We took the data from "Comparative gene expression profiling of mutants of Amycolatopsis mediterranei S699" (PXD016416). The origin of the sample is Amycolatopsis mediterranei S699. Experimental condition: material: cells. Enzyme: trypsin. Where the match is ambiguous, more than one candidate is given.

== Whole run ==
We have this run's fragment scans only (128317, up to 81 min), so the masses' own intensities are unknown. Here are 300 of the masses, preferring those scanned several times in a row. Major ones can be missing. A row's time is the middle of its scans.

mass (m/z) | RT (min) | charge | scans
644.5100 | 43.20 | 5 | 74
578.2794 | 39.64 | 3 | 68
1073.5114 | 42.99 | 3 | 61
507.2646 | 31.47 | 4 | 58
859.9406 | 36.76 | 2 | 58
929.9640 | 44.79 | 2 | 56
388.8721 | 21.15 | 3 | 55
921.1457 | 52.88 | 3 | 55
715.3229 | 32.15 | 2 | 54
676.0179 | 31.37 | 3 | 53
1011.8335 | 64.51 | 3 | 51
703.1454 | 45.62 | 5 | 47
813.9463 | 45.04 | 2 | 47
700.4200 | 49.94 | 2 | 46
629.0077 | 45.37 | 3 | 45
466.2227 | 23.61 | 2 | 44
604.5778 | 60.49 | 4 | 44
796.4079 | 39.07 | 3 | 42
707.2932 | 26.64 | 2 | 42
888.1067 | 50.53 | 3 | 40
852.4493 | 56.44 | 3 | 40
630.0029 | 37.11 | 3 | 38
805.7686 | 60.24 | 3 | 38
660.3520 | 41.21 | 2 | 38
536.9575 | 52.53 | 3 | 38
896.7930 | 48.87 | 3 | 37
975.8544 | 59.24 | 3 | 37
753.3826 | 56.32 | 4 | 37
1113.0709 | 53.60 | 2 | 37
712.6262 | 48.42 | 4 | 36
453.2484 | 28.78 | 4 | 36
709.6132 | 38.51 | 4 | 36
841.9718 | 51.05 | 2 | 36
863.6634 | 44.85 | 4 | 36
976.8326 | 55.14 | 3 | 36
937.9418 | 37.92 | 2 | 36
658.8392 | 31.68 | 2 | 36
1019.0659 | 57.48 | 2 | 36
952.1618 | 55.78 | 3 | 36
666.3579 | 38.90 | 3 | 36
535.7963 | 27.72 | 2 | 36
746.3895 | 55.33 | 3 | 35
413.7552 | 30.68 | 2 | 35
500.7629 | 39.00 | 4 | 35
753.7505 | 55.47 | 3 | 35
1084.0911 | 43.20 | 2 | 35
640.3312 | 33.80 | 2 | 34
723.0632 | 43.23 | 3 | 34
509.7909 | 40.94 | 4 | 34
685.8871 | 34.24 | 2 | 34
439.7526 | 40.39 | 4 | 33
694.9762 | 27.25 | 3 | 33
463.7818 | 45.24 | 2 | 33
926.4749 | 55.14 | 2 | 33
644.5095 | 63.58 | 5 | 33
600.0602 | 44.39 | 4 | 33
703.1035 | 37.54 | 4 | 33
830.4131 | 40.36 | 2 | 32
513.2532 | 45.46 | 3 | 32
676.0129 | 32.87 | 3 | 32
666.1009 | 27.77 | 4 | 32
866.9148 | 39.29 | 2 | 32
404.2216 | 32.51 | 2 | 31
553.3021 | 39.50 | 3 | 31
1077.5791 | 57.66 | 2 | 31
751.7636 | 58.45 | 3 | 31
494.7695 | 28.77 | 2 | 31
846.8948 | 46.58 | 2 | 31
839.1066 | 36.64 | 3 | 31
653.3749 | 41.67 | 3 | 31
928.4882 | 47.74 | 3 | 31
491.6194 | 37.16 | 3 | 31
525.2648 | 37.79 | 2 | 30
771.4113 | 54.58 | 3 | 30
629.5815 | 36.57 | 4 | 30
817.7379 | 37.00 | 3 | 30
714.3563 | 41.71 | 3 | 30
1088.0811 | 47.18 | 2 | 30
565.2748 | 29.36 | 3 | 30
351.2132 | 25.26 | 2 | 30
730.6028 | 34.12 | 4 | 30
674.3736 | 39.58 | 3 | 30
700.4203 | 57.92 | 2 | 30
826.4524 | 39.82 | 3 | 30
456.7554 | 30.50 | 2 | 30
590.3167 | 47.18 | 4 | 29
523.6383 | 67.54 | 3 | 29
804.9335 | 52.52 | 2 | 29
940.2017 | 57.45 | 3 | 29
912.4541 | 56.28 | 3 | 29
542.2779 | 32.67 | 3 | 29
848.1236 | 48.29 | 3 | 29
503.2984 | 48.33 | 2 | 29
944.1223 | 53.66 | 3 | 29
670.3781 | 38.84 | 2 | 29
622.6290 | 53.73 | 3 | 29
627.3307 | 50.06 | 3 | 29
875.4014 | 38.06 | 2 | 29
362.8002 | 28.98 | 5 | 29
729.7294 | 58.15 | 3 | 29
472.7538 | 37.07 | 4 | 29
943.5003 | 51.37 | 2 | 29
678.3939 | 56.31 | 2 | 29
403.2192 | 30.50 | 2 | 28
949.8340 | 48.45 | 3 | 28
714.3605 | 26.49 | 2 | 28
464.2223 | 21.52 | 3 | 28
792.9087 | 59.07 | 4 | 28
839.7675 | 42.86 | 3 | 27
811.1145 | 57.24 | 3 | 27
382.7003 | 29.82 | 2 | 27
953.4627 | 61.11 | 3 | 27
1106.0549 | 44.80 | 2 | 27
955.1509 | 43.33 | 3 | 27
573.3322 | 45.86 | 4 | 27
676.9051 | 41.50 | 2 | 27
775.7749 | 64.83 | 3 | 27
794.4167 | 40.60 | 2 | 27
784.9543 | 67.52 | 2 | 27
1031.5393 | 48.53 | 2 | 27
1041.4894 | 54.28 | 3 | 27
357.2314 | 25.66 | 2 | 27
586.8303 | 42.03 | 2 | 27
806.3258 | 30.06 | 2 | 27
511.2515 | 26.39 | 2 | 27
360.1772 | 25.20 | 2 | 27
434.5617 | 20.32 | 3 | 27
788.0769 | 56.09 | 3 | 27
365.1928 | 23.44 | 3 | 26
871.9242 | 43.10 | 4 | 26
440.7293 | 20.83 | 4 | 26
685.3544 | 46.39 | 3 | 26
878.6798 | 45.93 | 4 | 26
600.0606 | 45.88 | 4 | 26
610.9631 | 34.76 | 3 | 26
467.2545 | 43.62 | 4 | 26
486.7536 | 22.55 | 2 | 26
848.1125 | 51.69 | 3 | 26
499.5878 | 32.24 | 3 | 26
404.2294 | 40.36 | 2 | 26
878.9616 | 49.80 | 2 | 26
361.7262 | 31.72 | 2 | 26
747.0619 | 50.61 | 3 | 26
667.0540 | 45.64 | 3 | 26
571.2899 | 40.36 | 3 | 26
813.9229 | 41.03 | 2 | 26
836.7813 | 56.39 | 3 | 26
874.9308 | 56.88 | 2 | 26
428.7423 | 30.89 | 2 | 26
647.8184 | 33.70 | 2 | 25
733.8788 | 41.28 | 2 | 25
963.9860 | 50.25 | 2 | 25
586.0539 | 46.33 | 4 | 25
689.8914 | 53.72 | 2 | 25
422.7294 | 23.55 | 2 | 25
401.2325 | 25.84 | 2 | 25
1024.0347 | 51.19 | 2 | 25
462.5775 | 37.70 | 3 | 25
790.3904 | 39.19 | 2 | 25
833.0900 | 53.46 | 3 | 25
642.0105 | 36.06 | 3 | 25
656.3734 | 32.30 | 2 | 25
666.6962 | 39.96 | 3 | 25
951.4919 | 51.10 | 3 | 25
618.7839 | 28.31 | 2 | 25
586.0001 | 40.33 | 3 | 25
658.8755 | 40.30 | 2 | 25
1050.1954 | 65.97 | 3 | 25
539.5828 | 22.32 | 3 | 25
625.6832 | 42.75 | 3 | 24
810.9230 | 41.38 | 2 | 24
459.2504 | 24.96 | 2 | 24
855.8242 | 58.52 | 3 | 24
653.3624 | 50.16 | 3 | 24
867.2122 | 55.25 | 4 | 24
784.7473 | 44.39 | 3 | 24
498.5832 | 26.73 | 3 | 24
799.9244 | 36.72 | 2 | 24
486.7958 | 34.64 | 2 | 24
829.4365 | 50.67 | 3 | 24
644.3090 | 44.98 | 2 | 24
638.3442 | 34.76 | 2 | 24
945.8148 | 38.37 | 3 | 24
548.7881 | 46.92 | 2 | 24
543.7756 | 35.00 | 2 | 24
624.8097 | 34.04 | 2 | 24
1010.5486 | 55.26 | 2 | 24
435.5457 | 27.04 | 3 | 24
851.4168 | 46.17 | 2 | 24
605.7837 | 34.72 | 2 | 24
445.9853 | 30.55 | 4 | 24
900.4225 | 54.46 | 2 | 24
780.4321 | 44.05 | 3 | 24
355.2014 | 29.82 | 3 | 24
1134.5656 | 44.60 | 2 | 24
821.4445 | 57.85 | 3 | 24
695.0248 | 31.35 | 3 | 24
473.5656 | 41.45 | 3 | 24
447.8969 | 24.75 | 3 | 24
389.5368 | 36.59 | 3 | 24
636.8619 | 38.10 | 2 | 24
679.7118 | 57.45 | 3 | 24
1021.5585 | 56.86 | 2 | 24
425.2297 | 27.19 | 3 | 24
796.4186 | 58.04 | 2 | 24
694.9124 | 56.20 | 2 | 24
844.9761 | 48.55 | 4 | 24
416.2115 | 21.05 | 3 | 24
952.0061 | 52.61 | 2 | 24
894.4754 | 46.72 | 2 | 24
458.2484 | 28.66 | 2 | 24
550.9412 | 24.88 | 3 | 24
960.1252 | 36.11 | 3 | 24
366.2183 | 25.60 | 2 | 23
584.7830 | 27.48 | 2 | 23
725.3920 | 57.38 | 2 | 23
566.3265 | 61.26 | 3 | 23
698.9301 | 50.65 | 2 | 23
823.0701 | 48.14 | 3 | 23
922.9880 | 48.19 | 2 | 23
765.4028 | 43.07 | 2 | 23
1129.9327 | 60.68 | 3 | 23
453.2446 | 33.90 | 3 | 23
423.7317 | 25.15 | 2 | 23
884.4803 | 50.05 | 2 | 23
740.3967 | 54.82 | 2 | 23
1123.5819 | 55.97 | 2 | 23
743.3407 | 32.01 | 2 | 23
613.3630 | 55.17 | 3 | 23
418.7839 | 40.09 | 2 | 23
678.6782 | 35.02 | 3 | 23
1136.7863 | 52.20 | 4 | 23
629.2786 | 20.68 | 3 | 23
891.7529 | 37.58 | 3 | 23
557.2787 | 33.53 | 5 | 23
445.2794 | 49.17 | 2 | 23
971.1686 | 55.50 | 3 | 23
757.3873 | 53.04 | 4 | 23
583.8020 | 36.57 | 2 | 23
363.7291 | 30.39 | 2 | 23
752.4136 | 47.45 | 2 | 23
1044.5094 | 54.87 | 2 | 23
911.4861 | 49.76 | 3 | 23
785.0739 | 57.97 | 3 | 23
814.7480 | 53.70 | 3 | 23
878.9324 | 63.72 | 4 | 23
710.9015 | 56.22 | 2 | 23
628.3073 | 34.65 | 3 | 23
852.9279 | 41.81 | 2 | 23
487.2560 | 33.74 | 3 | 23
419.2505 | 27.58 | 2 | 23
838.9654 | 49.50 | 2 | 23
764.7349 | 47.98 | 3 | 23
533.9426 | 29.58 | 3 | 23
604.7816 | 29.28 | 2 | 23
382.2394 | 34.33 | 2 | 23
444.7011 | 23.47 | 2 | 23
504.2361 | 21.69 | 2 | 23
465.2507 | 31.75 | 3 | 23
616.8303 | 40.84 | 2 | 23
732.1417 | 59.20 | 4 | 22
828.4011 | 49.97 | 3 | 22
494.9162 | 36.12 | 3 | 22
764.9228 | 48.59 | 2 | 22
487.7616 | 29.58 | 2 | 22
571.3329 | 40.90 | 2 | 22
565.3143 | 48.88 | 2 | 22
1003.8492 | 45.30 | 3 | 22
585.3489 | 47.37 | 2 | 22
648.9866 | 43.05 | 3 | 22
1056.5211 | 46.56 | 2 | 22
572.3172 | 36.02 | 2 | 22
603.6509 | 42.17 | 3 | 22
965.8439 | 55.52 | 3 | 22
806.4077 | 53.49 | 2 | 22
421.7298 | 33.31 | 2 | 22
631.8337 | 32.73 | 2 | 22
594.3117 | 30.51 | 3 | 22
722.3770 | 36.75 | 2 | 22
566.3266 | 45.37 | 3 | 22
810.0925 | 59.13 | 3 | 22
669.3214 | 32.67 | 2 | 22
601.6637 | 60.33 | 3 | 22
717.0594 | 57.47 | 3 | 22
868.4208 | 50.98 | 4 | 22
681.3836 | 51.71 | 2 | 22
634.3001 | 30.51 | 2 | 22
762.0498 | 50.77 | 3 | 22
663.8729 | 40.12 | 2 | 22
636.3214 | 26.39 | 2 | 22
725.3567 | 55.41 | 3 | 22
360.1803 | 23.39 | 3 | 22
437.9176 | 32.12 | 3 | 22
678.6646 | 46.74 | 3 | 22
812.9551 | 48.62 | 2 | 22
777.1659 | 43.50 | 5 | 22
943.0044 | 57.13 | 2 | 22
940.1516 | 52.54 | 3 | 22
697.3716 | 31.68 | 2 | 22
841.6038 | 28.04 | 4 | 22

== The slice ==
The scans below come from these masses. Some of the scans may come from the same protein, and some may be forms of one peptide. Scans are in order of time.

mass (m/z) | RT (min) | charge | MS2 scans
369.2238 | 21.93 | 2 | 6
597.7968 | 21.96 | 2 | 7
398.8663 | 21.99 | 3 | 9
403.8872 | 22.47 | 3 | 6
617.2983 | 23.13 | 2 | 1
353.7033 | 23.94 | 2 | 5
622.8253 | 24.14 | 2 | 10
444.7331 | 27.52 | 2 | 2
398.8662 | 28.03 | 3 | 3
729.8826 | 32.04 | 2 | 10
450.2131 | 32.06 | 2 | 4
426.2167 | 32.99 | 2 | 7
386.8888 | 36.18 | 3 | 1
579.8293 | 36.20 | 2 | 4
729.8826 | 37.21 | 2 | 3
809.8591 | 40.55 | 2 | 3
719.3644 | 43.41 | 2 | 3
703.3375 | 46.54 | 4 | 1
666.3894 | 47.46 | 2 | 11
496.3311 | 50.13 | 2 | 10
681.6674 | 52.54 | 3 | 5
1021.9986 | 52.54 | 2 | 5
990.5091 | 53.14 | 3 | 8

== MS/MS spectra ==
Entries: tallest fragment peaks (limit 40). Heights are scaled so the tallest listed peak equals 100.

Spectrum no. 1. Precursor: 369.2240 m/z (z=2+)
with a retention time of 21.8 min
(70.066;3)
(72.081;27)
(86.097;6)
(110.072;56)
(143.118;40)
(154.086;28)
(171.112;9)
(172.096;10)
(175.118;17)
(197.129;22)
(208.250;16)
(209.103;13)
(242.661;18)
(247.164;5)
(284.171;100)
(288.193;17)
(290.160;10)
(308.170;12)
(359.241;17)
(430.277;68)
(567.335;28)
Proposed peptide: AVHALAR, highly likely, 95%
Source protein: FO synthase (fbiC, A0A9R0P3F5)
Peak annotations: 284.171 y5^2+; 430.277 y4; 110.072 imm(H); 143.118 a2; 567.335 y5; 72.081 imm(V); 175.118 y1; 359.241 y3; 209.103 internal-HA; 308.170 b3; 290.160 b3-H2O; 171.112 b2; 86.097 imm(L/I)

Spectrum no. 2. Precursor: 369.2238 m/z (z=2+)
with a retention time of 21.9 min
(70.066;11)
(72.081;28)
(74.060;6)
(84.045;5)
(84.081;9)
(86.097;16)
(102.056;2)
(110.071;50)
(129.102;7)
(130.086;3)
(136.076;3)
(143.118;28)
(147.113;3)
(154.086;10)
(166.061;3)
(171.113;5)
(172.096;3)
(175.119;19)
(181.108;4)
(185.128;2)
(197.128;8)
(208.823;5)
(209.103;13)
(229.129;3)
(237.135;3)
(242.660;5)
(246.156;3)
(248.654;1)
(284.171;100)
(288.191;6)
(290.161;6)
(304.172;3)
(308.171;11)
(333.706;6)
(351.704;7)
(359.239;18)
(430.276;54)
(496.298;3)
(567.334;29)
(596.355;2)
The same precursor as scan 1 and at about the same time. Recurring here: scan 1's b2, b3, y1, y3, y4, y5 and y5^2+.
Proposed peptide: AVHALAR, almost certain, 99%
Source protein: FO synthase (fbiC, A0A9R0P3F5)
Peak annotations: 284.171 y5^2+; 430.276 y4; 110.071 imm(H); 567.334 y5; 143.118 a2; 72.081 imm(V); 175.119 y1; 359.239 y3; 86.097 imm(L/I); 209.103 internal-HA; 308.171 b3; 290.161 b3-H2O; 333.706 y6^2+; 171.113 b2; 181.108 internal-HA-CO; 237.135 internal-VH; 229.129 y2-NH3; 246.156 y2; 185.128 internal-AL

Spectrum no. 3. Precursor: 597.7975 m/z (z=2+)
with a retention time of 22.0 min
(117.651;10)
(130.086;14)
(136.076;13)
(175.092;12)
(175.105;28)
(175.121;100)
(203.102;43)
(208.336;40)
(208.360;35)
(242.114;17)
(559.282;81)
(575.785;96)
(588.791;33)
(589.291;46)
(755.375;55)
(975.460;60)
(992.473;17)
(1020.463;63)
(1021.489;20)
Proposed peptide: TTGYGRPSAER, highly likely, 90%
Source protein: FO synthase (fbiC, A0A9R0P3F5)
Peak annotations: 175.121 y1; 559.282 y5; 1020.463 b10; 975.460 y9-NH3; 755.375 y7-NH3; 589.291 parent-NH3^2+; 203.102 b2; 588.791 parent-H2O^2+; 175.105 a2; 242.114 b3-H2O; 992.473 y9; 136.076 imm(Y)

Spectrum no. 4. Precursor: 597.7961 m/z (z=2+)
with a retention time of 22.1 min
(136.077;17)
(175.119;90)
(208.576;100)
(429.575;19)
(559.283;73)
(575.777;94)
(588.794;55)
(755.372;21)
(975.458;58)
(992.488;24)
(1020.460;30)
Same precursor as scan 3 and at about the same time. The peaks in common include scan 3's b10, y1, y5 and y9.
Proposed peptide: TTGYGRPSAER, highly likely, 90%
Source protein: FO synthase (fbiC, A0A9R0P3F5)
Peak annotations: 175.119 y1; 559.283 y5; 975.458 y9-NH3; 588.794 parent-H2O^2+; 1020.460 b10; 992.488 y9; 755.372 y7-NH3; 136.077 imm(Y)

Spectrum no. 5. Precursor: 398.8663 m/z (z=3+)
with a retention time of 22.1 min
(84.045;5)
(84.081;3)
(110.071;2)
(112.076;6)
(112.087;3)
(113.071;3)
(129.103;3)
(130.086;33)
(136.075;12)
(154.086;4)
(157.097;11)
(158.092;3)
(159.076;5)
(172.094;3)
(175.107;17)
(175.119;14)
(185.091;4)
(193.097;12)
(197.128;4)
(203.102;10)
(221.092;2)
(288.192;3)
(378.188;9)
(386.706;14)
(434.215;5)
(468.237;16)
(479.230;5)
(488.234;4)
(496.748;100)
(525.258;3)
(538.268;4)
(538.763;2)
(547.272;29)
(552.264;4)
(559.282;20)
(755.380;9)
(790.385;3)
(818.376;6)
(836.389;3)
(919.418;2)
Same neutral mass as scan 3, at another charge and at about the same time. Shared peaks include that scan's b2, y1 and y5.
Proposed peptide: TTGYGRPSAER, almost certain, 99%
Source protein: FO synthase (fbiC, A0A9R0P3F5)
Peak annotations: 496.748 y9^2+; 547.272 y10^2+; 559.282 y5; 175.107 a2; 468.237 y8^2+; 175.119 y1; 386.706 y7^2+; 136.075 imm(Y); 193.097 internal-GY-CO; 203.102 b2; 755.380 y7-NH3; 84.045 imm(E-H2O); 434.215 internal-GYGR; 159.076 internal-TG; 538.268 y10-H2O^2+; 185.091 b2-H2O; 488.234 y9-NH3^2+; 112.087 imm(R-NH3); 158.092 y1-NH3; 538.763 y10-NH3^2+; 221.092 internal-GY

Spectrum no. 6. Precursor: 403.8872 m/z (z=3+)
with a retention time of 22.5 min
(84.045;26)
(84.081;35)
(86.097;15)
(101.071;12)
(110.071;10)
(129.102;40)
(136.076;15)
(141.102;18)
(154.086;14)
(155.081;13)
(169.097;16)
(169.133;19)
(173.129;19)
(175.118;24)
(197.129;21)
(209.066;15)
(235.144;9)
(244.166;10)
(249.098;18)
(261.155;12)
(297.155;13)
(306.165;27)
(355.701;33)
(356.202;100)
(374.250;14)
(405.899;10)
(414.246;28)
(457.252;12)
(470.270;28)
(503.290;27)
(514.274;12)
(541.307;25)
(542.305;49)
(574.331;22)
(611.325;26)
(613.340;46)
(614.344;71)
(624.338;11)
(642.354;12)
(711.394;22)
Proposed peptide: none found

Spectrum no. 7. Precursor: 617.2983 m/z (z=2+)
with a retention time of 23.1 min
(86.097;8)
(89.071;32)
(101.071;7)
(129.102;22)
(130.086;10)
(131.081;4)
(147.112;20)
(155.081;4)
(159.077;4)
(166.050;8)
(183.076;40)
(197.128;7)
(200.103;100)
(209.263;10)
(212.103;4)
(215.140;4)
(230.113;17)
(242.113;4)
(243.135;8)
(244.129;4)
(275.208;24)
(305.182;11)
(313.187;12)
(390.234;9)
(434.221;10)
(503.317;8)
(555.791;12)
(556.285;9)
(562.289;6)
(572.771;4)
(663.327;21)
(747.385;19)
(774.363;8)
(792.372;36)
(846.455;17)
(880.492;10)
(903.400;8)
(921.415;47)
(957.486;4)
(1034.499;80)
Proposed peptide: AQLEETQESAK, highly likely, 90%
Source protein: Endo-1,4-beta-glucanase (RAM_03655, A0A9R0U654)
Peak annotations: 200.103 b2; 1034.499 y9; 921.415 y8; 183.076 b2-NH3; 792.372 y7; 129.102 y1-H2O; 663.327 y6; 147.112 y1; 230.113 internal-TQ; 313.187 b3; 305.182 y3; 130.086 y1-NH3; 434.221 y4; 86.097 imm(L/I); 903.400 y8-H2O; 243.135 internal-LE; 774.363 y7-H2O; 101.071 imm(Q); 572.771 y10-H2O^2+; 159.077 internal-SA; 212.103 internal-TQ-H2O; 215.140 internal-LE-CO; 131.081 internal-SA-CO

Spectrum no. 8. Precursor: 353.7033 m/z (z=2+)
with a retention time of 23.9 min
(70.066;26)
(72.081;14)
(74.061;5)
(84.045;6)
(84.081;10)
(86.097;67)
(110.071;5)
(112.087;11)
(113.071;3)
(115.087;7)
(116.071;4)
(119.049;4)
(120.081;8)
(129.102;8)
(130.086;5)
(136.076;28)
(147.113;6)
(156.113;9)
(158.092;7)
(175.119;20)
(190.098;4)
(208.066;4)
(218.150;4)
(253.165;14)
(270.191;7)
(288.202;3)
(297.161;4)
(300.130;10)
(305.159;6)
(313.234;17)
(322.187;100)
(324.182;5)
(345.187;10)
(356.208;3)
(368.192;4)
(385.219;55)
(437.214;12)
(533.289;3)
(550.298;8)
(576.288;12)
Proposed peptide: unidentified

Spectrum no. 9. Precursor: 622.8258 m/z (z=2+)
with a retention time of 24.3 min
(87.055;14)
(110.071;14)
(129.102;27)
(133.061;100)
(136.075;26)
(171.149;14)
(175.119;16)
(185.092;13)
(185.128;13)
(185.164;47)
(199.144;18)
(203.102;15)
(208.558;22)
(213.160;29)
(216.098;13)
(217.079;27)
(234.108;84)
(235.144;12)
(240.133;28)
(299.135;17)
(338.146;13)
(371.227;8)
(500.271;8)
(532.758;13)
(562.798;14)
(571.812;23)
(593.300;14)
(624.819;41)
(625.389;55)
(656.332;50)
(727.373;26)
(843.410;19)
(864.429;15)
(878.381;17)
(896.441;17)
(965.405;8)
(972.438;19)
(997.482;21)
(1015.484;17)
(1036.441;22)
Proposed peptide: not identified

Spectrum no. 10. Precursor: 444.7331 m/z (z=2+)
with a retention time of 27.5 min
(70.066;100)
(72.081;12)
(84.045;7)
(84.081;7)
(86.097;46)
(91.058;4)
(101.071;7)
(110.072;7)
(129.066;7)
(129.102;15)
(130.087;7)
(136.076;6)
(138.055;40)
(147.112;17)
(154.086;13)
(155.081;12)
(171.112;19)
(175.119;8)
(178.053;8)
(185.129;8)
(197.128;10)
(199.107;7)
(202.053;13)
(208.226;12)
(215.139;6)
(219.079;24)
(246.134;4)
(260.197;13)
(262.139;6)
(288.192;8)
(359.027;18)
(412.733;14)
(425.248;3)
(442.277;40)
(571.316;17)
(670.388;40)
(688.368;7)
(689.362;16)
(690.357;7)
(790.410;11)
Proposed peptide: AM[Oxidation]VEPLGR, more likely than not, 70%
Source protein: FO synthase (fbiC, A0A9R0P3F5), if the peptide is right
Peak annotations: 70.066 imm(P); 86.097 imm(L/I); 670.388 y6; 442.277 y4; 219.079 b2; 171.112 internal-LG; 571.316 y5; 412.733 parent-CH4SO^2+; 72.081 imm(V); 155.081 b2-CH4SO; 175.119 y1; 84.045 imm(E-H2O); 425.248 y4-NH3

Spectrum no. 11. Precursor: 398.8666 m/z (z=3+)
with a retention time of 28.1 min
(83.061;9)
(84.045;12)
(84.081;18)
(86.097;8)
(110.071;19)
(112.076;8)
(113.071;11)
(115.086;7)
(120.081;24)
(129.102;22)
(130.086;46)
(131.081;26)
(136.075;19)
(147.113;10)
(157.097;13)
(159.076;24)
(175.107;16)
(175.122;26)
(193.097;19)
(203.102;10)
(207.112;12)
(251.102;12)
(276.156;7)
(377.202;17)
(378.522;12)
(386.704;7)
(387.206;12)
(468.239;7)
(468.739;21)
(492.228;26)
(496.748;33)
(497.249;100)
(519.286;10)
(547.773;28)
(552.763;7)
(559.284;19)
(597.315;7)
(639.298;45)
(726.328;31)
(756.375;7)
The same precursor as scan 5, but 6 min later. Recurring here: that scan's b2, y1, y5, y7^2+, y8^2+ and y9^2+.
Proposed peptide: TTGYGRPSAER, almost certain, 99%
Source protein: FO synthase (fbiC, A0A9R0P3F5)
Peak annotations: 496.748 y9^2+; 175.122 y1; 559.284 y5; 136.075 imm(Y); 175.107 a2; 84.045 imm(E-H2O); 203.102 b2; 386.704 y7^2+; 468.239 y8^2+
Probably mixed in: ASFDTEK, charge 2, m/z 399.19; its peaks: 147.113 y1; 159.076 b2; 276.156 y2; 377.202 y3; 492.228 y4; 639.298 y5; 726.328 y6

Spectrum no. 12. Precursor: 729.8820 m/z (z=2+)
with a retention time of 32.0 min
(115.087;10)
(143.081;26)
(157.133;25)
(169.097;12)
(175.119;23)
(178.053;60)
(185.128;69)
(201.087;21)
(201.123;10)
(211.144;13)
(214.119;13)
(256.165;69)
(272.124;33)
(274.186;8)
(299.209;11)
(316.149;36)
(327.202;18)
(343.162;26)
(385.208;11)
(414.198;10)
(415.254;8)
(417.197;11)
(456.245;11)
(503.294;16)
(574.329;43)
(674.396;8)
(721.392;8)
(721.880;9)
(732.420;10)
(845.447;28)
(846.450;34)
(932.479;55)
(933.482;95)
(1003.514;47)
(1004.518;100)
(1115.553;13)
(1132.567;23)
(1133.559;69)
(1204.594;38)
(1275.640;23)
Proposed peptide: LAAAEASDGVATQVR, almost certain, 99%
Source protein: FO synthase (fbiC, A0A9R0P3F5)
Peak annotations: 256.165 b3; 185.128 b2; 932.479 y9; 1003.514 y10; 574.329 y5; 272.124 internal-AAE; 845.447 y8; 343.162 internal-AAAE; 157.133 a2; 1132.567 y11; 175.119 y1; 327.202 b4; 503.294 y4; 214.119 internal-AAA; 456.245 b5; 299.209 a4; 274.186 y2

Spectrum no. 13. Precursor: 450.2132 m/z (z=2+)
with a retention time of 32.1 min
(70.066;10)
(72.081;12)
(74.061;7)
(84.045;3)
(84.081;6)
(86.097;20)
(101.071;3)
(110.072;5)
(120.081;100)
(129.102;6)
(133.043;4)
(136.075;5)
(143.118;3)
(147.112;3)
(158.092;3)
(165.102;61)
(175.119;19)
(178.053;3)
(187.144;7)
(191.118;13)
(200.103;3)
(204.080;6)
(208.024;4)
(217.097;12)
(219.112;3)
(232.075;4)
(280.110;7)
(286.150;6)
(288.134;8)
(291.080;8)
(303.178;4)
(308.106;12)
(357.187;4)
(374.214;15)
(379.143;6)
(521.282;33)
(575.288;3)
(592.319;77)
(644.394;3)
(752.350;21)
Proposed peptide: FC[Carbamidomethyl]AFAQR, almost certain, 99%
Source protein: FO synthase (fbiC, A0A9R0P3F5)
Peak annotations: 120.081 imm(F); 592.319 y5; 521.282 y4; 752.350 y6; 175.119 y1; 374.214 y3; 191.118 internal-AF-CO; 308.106 b2; 280.110 a2; 204.080 internal-C[Carbamidomethyl]A-CO; 286.150 y2-NH3; 379.143 b3; 133.043 imm(C(cam)); 357.187 y3-NH3; 232.075 internal-C[Carbamidomethyl]A; 303.178 y2; 575.288 y5-NH3; 219.112 internal-AF; 84.045 imm(Q-NH3); 101.071 imm(Q); 200.103 internal-AQ; 158.092 y1-NH3

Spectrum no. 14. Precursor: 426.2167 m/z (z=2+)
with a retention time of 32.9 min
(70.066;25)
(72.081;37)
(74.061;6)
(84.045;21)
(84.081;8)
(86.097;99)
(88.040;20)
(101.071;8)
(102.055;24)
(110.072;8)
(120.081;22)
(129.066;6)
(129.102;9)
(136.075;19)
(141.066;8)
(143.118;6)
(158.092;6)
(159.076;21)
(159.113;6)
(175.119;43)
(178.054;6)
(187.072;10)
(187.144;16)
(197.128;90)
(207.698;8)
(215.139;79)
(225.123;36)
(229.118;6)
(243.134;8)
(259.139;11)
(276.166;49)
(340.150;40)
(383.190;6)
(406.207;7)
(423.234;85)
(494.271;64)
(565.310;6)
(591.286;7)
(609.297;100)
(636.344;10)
Proposed peptide: ELDAFTR, almost certain, 99%
Source protein: FO synthase (fbiC, A0A9R0P3F5)
Peak annotations: 609.297 y5; 86.097 imm(L/I); 423.234 y3; 215.139 a2; 494.271 y4; 276.166 y2; 175.119 y1; 340.150 b3-H2O; 225.123 b2-H2O; 102.055 a1; 120.081 imm(F); 159.076 internal-DA-CO; 84.045 imm(E-H2O); 88.040 imm(D); 259.139 y2-NH3; 187.072 internal-DA; 243.134 b2; 591.286 y5-H2O; 406.207 y3-NH3; 229.118 internal-LD; 74.061 imm(T); 158.092 y1-NH3

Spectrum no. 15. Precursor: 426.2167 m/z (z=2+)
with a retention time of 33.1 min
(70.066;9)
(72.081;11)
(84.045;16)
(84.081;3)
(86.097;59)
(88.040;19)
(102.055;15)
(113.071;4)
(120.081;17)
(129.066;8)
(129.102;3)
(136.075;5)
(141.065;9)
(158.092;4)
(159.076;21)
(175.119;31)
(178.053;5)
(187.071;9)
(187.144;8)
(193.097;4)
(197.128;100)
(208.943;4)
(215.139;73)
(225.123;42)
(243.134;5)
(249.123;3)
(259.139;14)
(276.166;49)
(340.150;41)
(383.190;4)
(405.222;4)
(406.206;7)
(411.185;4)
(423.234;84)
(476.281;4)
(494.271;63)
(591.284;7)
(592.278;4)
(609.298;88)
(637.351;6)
Same precursor as scan 14 and at about the same time. Recurring here: scan 14's b2, y1, y2, y3, y4 and y5.
Proposed peptide: ELDAFTR, almost certain, 99%
Source protein: FO synthase (fbiC, A0A9R0P3F5)
Peak annotations: 609.298 y5; 423.234 y3; 215.139 a2; 494.271 y4; 86.097 imm(L/I); 276.166 y2; 225.123 b2-H2O; 340.150 b3-H2O; 175.119 y1; 159.076 internal-DA-CO; 88.040 imm(D); 120.081 imm(F); 84.045 imm(E-H2O); 102.055 a1; 259.139 y2-NH3; 187.071 internal-DA; 591.284 y5-H2O; 406.206 y3-NH3; 243.134 b2; 158.092 y1-NH3; 405.222 y3-H2O; 411.185 b4-H2O; 249.123 internal-FT

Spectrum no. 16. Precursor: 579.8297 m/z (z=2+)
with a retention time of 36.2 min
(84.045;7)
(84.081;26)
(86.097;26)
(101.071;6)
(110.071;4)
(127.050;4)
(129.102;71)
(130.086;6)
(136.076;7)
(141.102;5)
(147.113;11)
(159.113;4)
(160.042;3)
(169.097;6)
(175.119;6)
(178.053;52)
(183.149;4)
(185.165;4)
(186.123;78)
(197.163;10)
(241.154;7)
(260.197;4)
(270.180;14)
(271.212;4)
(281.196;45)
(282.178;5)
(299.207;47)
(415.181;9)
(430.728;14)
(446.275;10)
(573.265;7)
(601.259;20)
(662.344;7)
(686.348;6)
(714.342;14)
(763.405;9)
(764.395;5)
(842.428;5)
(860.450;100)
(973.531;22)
Proposed peptide: GKLPTSEWIK, almost certain, 99%
Source protein: FO synthase (fbiC, A0A9R0P3F5)
Peak annotations: 860.450 y7; 186.123 b2; 129.102 y1-H2O; 299.207 b3; 281.196 b3-H2O; 84.081 imm(K-NH3); 86.097 imm(L/I); 973.531 y8; 601.259 internal-PTSEW; 714.342 internal-PTSEWI; 430.728 y7^2+; 147.113 y1; 446.275 y3; 415.181 internal-PTSE; 84.045 imm(E-H2O); 662.344 y5; 130.086 y1-NH3; 169.097 b2-NH3; 282.178 b3-NH3; 260.197 y2; 271.212 a3

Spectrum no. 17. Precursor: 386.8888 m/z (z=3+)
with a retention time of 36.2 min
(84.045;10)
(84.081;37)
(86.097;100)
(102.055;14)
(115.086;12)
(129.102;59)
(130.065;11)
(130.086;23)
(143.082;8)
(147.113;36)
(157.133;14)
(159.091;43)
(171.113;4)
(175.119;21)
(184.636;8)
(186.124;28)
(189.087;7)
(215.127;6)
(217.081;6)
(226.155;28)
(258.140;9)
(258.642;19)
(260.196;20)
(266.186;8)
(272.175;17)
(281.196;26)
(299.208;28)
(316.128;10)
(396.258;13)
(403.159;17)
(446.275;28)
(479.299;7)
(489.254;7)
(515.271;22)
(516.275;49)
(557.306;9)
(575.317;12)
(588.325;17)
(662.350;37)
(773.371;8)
The same neutral mass as scan 16, at another charge and at about the same time. The peaks in common include scan 16's b2, b3, y1, y2, y3 and y5.
Proposed peptide: GKLPTSEWIK, almost certain, 99%
Source protein: FO synthase (fbiC, A0A9R0P3F5)
Peak annotations: 86.097 imm(L/I); 129.102 y1-H2O; 159.091 imm(W); 84.081 imm(K-NH3); 662.350 y5; 147.113 y1; 299.208 b3; 446.275 y3; 186.124 b2; 281.196 b3-H2O; 130.086 y1-NH3; 260.196 y2; 403.159 internal-SEW; 102.055 imm(E); 396.258 b4; 575.317 y4; 84.045 imm(E-H2O); 316.128 internal-EW; 557.306 y4-H2O; 189.087 internal-TS; 479.299 b5-H2O; 215.127 y3-NH3^2+; 217.081 internal-SE

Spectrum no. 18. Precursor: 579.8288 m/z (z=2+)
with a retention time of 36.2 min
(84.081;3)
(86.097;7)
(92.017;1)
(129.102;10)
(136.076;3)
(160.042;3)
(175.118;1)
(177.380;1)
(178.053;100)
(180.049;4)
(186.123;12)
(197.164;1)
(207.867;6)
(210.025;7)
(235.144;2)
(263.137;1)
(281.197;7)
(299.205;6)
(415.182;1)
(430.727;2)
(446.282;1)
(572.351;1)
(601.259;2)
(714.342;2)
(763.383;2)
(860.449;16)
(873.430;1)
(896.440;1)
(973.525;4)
Same neutral mass as scan 17, in a different charge state and at about the same time. Shared peaks include that scan's b2, b3 and y3.
Proposed peptide: GKLPTSEWIK, highly likely, 90%
Source protein: FO synthase (fbiC, A0A9R0P3F5)
Peak annotations: 860.449 y7; 186.123 b2; 129.102 y1-H2O; 281.197 b3-H2O; 86.097 imm(L/I); 299.205 b3; 973.525 y8; 84.081 imm(K-NH3); 601.259 internal-PTSEW; 430.727 y7^2+; 714.342 internal-PTSEWI; 415.182 internal-PTSE; 446.282 y3

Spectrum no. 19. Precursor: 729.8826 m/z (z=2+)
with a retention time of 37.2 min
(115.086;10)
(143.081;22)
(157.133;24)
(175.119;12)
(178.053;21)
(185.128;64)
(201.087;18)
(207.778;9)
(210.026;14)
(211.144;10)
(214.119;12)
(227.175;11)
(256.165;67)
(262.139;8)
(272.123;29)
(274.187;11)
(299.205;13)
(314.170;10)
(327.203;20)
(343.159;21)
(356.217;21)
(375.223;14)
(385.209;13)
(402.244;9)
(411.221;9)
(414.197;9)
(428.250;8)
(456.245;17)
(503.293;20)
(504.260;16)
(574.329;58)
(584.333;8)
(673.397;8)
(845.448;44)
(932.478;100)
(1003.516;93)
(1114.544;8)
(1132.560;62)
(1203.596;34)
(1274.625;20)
Same precursor as scan 12, but 5 min later. The peaks in common include that scan's y1, y2, y4, y5, y8, y9, y10 and y11.
Proposed peptide: LAAAEASDGVATQVR, almost certain, 99%
Source protein: FO synthase (fbiC, A0A9R0P3F5)
Peak annotations: 932.478 y9; 1003.516 y10; 256.165 b3; 185.128 b2; 1132.560 y11; 574.329 y5; 845.448 y8; 1203.596 y12; 272.123 internal-AAE; 157.133 a2; 143.081 internal-AA; 343.159 internal-AAAE; 1274.625 y13; 327.203 b4; 503.293 y4; 201.087 internal-AE; 456.245 b5; 299.205 a4; 214.119 internal-AAA; 175.119 y1; 274.187 y2; 115.086 internal-AA-CO; 402.244 y3; 428.250 a5; 673.397 y6; 1114.544 y11-H2O

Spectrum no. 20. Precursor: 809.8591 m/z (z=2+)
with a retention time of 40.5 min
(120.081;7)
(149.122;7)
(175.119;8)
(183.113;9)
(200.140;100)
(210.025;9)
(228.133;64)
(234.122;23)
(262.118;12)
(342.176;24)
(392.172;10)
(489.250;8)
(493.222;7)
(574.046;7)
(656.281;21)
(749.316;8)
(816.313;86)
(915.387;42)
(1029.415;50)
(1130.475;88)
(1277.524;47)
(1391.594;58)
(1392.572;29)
Proposed peptide: NINFTNVC[Carbamidomethyl]YTGC[Carbamidomethyl]R, almost certain, 99%
Source protein: FO synthase (fbiC, A0A9R0P3F5)
Peak annotations: 200.140 a2; 1130.475 y9; 816.313 y6; 228.133 b2; 1391.594 y11; 1029.415 y8; 1277.524 y10; 915.387 y7; 342.176 b3; 234.122 internal-NF-CO; 656.281 y5; 262.118 internal-NF; 392.172 y3; 175.119 y1; 489.250 b4; 493.222 y4; 120.081 imm(F)

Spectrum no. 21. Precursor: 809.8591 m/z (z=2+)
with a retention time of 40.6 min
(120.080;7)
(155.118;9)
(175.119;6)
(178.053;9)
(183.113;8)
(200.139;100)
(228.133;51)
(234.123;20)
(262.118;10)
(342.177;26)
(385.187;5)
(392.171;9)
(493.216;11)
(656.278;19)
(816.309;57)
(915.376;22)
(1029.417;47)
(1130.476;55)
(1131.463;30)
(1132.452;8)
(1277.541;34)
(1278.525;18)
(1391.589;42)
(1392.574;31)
The same precursor as scan 20 and at about the same time. The peaks in common include scan 20's y4, y5, y6, y7, y8, y9, y10 and y11.
Proposed peptide: NINFTNVC[Carbamidomethyl]YTGC[Carbamidomethyl]R, almost certain, 99%
Source protein: FO synthase (fbiC, A0A9R0P3F5)
Peak annotations: 200.139 a2; 816.309 y6; 1130.476 y9; 228.133 b2; 1029.417 y8; 1391.589 y11; 1277.541 y10; 342.177 b3; 915.376 y7; 234.123 internal-NF-CO; 656.278 y5; 493.216 y4; 262.118 internal-NF; 392.171 y3; 120.080 imm(F); 175.119 y1

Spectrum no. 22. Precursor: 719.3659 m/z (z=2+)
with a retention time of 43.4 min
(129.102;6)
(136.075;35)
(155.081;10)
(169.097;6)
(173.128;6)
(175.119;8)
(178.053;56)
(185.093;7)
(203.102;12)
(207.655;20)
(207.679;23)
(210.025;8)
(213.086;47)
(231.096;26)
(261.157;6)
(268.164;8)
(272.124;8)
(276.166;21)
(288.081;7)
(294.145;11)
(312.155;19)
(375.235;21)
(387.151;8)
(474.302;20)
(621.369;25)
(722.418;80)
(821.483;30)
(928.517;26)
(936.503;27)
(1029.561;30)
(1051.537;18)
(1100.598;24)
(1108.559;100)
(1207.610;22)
Proposed peptide: ETVGDDVTFVVTR, almost certain, 99%
Source protein: FO synthase (fbiC, A0A9R0P3F5)
Peak annotations: 1108.559 y10; 722.418 y6; 213.086 b2-H2O; 821.483 y7; 936.503 y8; 231.096 b2; 621.369 y5; 375.235 y3; 276.166 y2; 474.302 y4; 312.155 b3-H2O; 1051.537 y9; 203.102 a2; 175.119 y1; 272.124 internal-VGD; 387.151 internal-VGDD; 288.081 internal-GDD

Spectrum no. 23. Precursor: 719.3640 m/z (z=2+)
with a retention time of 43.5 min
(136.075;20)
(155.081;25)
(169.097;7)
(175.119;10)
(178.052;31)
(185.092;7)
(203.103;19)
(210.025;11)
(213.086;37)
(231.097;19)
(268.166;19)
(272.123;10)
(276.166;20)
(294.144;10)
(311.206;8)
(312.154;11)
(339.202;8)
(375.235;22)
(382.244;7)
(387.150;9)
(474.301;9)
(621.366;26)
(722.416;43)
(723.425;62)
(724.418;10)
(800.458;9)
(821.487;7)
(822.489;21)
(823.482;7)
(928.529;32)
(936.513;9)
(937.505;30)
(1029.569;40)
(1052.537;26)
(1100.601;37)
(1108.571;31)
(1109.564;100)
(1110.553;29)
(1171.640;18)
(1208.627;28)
Same precursor as scan 22 and at about the same time. Shared peaks include that scan's y2, y3, y4, y5, y6, y7, y8 and y10.
Proposed peptide: ETVGDDVTFVVTR, almost certain, 99%
Source protein: FO synthase (fbiC, A0A9R0P3F5)
Peak annotations: 722.416 y6; 213.086 b2-H2O; 1108.571 y10; 621.366 y5; 375.235 y3; 276.166 y2; 231.097 b2; 203.103 a2; 312.154 b3-H2O; 272.123 internal-VGD; 175.119 y1; 936.513 y8; 387.150 internal-VGDD; 474.301 y4; 821.487 y7

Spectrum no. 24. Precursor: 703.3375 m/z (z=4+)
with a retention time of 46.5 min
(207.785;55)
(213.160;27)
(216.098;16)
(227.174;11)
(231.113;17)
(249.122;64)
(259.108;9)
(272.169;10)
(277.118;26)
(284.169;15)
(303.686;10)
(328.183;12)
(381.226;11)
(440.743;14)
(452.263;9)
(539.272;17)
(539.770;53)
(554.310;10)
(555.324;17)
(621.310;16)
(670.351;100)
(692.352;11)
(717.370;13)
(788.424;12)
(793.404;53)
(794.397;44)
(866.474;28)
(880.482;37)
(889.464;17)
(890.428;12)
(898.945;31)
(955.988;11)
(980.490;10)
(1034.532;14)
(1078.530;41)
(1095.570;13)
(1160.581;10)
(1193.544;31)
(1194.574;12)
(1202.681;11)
Proposed peptide: no reliable match

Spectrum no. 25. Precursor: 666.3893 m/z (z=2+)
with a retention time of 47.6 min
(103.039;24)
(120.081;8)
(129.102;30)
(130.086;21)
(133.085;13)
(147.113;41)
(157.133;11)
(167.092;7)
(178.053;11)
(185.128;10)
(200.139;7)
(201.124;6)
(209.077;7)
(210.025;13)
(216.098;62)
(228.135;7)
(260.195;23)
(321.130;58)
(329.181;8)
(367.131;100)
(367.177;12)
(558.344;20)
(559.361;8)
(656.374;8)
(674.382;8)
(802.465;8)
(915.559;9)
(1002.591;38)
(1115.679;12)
Proposed peptide: TNLSLKDWLIK picked at isotope +1, almost certain, 99%
Source protein: FO synthase (fbiC, A0A9R0P3F5)
Peak annotations: 216.098 b2; 147.113 y1; 1002.591 y8; 129.102 y1-H2O; 260.195 y2; 130.086 y1-NH3; 558.344 y9^2+; 1115.679 y9; 915.559 y7; 559.361 y4; 656.374 y5-H2O; 674.382 y5; 329.181 b3; 200.139 internal-NL-CO; 228.135 internal-NL; 201.124 internal-LS

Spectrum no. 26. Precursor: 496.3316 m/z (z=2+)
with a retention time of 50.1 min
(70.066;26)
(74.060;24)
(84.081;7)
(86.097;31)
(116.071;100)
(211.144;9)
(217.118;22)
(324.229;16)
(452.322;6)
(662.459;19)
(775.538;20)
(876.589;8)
Proposed peptide: KPLLPLLTP, almost certain, 99%
Source protein: FO synthase (fbiC, A0A9R0P3F5)
Peak annotations: 116.071 y1; 86.097 imm(L/I); 70.066 imm(P); 74.060 imm(T); 217.118 y2; 775.538 b7; 662.459 b6; 324.229 internal-PLL; 211.144 internal-PL; 876.589 b8; 84.081 imm(K-NH3); 452.322 b4

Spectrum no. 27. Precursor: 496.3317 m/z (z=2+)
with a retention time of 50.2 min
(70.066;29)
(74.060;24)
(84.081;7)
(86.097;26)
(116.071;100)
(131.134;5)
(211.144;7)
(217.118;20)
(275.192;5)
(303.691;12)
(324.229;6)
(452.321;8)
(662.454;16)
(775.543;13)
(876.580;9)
Same precursor as scan 26 and at about the same time. The peaks in common include scan 26's b4, b6, b7, b8, y1 and y2.
Proposed peptide: KPLLPLLTP, almost certain, 99%
Source protein: FO synthase (fbiC, A0A9R0P3F5)
Peak annotations: 116.071 y1; 70.066 imm(P); 86.097 imm(L/I); 74.060 imm(T); 217.118 y2; 662.454 b6; 775.543 b7; 876.580 b8; 452.321 b4; 84.081 imm(K-NH3); 211.144 internal-PL; 324.229 internal-PLL; 275.192 b5^2+

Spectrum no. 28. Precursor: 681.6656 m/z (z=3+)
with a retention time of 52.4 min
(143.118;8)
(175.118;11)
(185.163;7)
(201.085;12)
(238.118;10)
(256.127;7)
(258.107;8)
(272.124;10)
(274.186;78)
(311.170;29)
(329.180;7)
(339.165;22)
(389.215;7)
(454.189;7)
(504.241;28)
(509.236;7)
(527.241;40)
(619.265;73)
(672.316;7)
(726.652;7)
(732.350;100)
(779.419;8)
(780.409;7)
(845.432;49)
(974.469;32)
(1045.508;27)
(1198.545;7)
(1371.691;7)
Proposed peptide: EAGVDSLPGTAAEILDDDVR, almost certain, 99%
Source protein: FO synthase (fbiC, A0A9R0P3F5)
Peak annotations: 732.350 y6; 274.186 y2; 619.265 y5; 845.432 y7; 527.241 internal-PGTAAE; 974.469 y8; 504.241 y4; 1045.508 y9; 339.165 b4-H2O; 201.085 b2; 175.118 y1; 238.118 internal-PGT-H2O; 272.124 internal-GVD; 258.107 b3; 1198.545 b13; 672.316 b7; 454.189 b5-H2O; 256.127 internal-PGT; 389.215 y3

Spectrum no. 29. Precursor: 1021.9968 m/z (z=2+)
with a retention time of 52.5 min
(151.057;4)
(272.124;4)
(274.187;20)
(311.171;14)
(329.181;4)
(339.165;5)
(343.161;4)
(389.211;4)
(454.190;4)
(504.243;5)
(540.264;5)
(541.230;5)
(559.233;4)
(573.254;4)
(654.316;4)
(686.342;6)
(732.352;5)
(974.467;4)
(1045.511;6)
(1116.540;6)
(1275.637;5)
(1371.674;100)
Same neutral mass as scan 28, in a different charge state and at about the same time. Recurring here: scan 28's y2, y3, y4, y6, y8 and y9.
Proposed peptide: EAGVDSLPGTAAEILDDDVR, highly likely, 90%
Source protein: FO synthase (fbiC, A0A9R0P3F5)
Peak annotations: 1371.674 y13; 274.187 y2; 1116.540 y10; 1045.511 y9; 686.342 y13^2+; 541.230 b6-H2O; 339.165 b4-H2O; 504.243 y4; 732.352 y6; 454.190 b5-H2O; 974.467 y8; 389.211 y3; 272.124 internal-GVD; 559.233 b6; 654.316 b7-H2O; 343.161 internal-AGVD

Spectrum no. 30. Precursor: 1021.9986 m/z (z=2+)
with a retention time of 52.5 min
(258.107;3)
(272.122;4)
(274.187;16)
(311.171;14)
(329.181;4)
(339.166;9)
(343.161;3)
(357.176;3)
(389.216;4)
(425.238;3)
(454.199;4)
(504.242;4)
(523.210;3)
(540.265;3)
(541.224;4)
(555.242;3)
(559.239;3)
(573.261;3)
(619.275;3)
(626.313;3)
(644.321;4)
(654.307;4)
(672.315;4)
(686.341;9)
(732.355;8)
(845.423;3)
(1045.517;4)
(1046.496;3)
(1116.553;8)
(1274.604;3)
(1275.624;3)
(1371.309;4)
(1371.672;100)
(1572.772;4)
Same precursor as scan 29 and at about the same time. The peaks in common include that scan's y2, y3, y4, y6, y9, y10, y13 and y13^2+.
Proposed peptide: EAGVDSLPGTAAEILDDDVR, almost certain, 99%
Source protein: FO synthase (fbiC, A0A9R0P3F5)
Peak annotations: 1371.672 y13; 274.187 y2; 339.166 b4-H2O; 686.341 y13^2+; 732.355 y6; 1116.553 y10; 329.181 a4; 272.122 internal-GVD; 644.321 a7; 504.242 y4; 541.224 b6-H2O; 389.216 y3; 672.315 b7; 1045.517 y9; 454.199 b5-H2O; 654.307 b7-H2O; 343.161 internal-AGVD; 845.423 y7; 258.107 b3; 559.239 b6; 619.275 y5; 1274.604 y12; 357.176 b4

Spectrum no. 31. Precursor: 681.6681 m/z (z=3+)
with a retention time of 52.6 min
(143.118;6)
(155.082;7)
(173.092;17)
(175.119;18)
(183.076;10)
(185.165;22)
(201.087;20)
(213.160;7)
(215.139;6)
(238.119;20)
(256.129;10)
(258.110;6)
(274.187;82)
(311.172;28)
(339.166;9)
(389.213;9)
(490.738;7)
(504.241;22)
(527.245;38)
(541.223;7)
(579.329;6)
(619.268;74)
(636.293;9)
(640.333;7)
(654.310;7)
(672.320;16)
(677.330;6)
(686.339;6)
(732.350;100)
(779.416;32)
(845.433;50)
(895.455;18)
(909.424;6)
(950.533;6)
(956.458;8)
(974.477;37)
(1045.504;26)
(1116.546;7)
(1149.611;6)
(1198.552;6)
Same neutral mass as scan 30, at another charge and at about the same time. The peaks in common include that scan's y3, y4, y5, y6, y7, y9, y10 and y13^2+.
Proposed peptide: EAGVDSLPGTAAEILDDDVR, almost certain, 99%
Source protein: FO synthase (fbiC, A0A9R0P3F5)
Peak annotations: 732.350 y6; 274.187 y2; 619.268 y5; 845.433 y7; 527.245 internal-PGTAAE; 974.477 y8; 1045.504 y9; 504.241 y4; 238.119 internal-PGT-H2O; 201.087 b2; 175.119 y1; 173.092 a2; 672.320 b7; 256.129 internal-PGT; 183.076 b2-H2O; 339.166 b4-H2O; 389.213 y3; 956.458 y8-H2O; 654.310 b7-H2O; 1116.546 y10; 541.223 b6-H2O; 155.082 internal-PG; 1198.552 b13; 909.424 b10-H2O; 686.339 y13^2+; 677.330 y13-H2O^2+; 258.110 b3

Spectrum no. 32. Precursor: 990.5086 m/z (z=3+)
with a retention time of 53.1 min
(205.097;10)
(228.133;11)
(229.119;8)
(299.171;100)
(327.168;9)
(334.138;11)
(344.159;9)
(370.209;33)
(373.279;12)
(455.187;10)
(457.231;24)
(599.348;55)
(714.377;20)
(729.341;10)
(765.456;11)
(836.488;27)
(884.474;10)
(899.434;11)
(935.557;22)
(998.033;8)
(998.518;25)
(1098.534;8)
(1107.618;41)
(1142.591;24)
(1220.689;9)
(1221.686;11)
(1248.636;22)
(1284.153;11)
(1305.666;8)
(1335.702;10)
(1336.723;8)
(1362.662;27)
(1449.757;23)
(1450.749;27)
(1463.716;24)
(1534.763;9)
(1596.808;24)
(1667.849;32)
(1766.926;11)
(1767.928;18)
Proposed peptide: no peptide assigned

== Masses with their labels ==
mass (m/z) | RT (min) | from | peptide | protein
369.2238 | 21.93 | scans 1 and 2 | AVHALAR | fbiC
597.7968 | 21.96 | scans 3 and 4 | TTGYGRPSAER | fbiC
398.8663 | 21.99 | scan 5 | TTGYGRPSAER | fbiC
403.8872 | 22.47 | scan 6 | unlabelled | -
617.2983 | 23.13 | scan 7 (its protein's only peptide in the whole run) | AQLEETQESAK | Endo-1,4-beta-glucanase (A0A9R0U654) (rests on one peptide)
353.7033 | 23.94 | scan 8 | unlabelled | -
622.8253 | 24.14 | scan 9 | unlabelled | -
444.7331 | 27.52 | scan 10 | AM[Oxidation]VEPLGR (uncertain) | fbiC, if the peptide is right
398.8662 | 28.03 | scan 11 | TTGYGRPSAER | fbiC
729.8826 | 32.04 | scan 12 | LAAAEASDGVATQVR | fbiC
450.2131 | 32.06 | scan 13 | FC[Carbamidomethyl]AFAQR | fbiC
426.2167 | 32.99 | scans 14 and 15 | ELDAFTR | fbiC
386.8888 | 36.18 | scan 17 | GKLPTSEWIK | fbiC
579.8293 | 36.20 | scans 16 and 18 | GKLPTSEWIK | fbiC
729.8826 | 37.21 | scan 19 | LAAAEASDGVATQVR | fbiC
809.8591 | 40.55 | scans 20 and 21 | NINFTNVC[Carbamidomethyl]YTGC[Carbamidomethyl]R | fbiC
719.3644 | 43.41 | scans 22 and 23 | ETVGDDVTFVVTR | fbiC
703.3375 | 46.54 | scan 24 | unlabelled | -
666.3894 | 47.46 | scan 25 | TNLSLKDWLIK picked at isotope +1 | fbiC
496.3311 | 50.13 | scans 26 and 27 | KPLLPLLTP | fbiC
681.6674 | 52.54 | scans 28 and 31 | EAGVDSLPGTAAEILDDDVR | fbiC
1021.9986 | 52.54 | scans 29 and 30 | EAGVDSLPGTAAEILDDDVR | fbiC
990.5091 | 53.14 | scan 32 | unlabelled | -

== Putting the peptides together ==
- Scans 1, 2, 3, 4, 5, 11, 12, 13, 14, 15, 16, 17, 18, 19, 20, 21, 22, 23, 25, 26, 27, 28, 29, 30 and 31: 11 peptides of FO synthase (fbiC, A0A9R0P3F5). These scans cover residues 501-507, 515-547, 622-632, 635-654, 660-669, 751-757 and 831-865 of its 865 residues. Scan 10 may belong here too.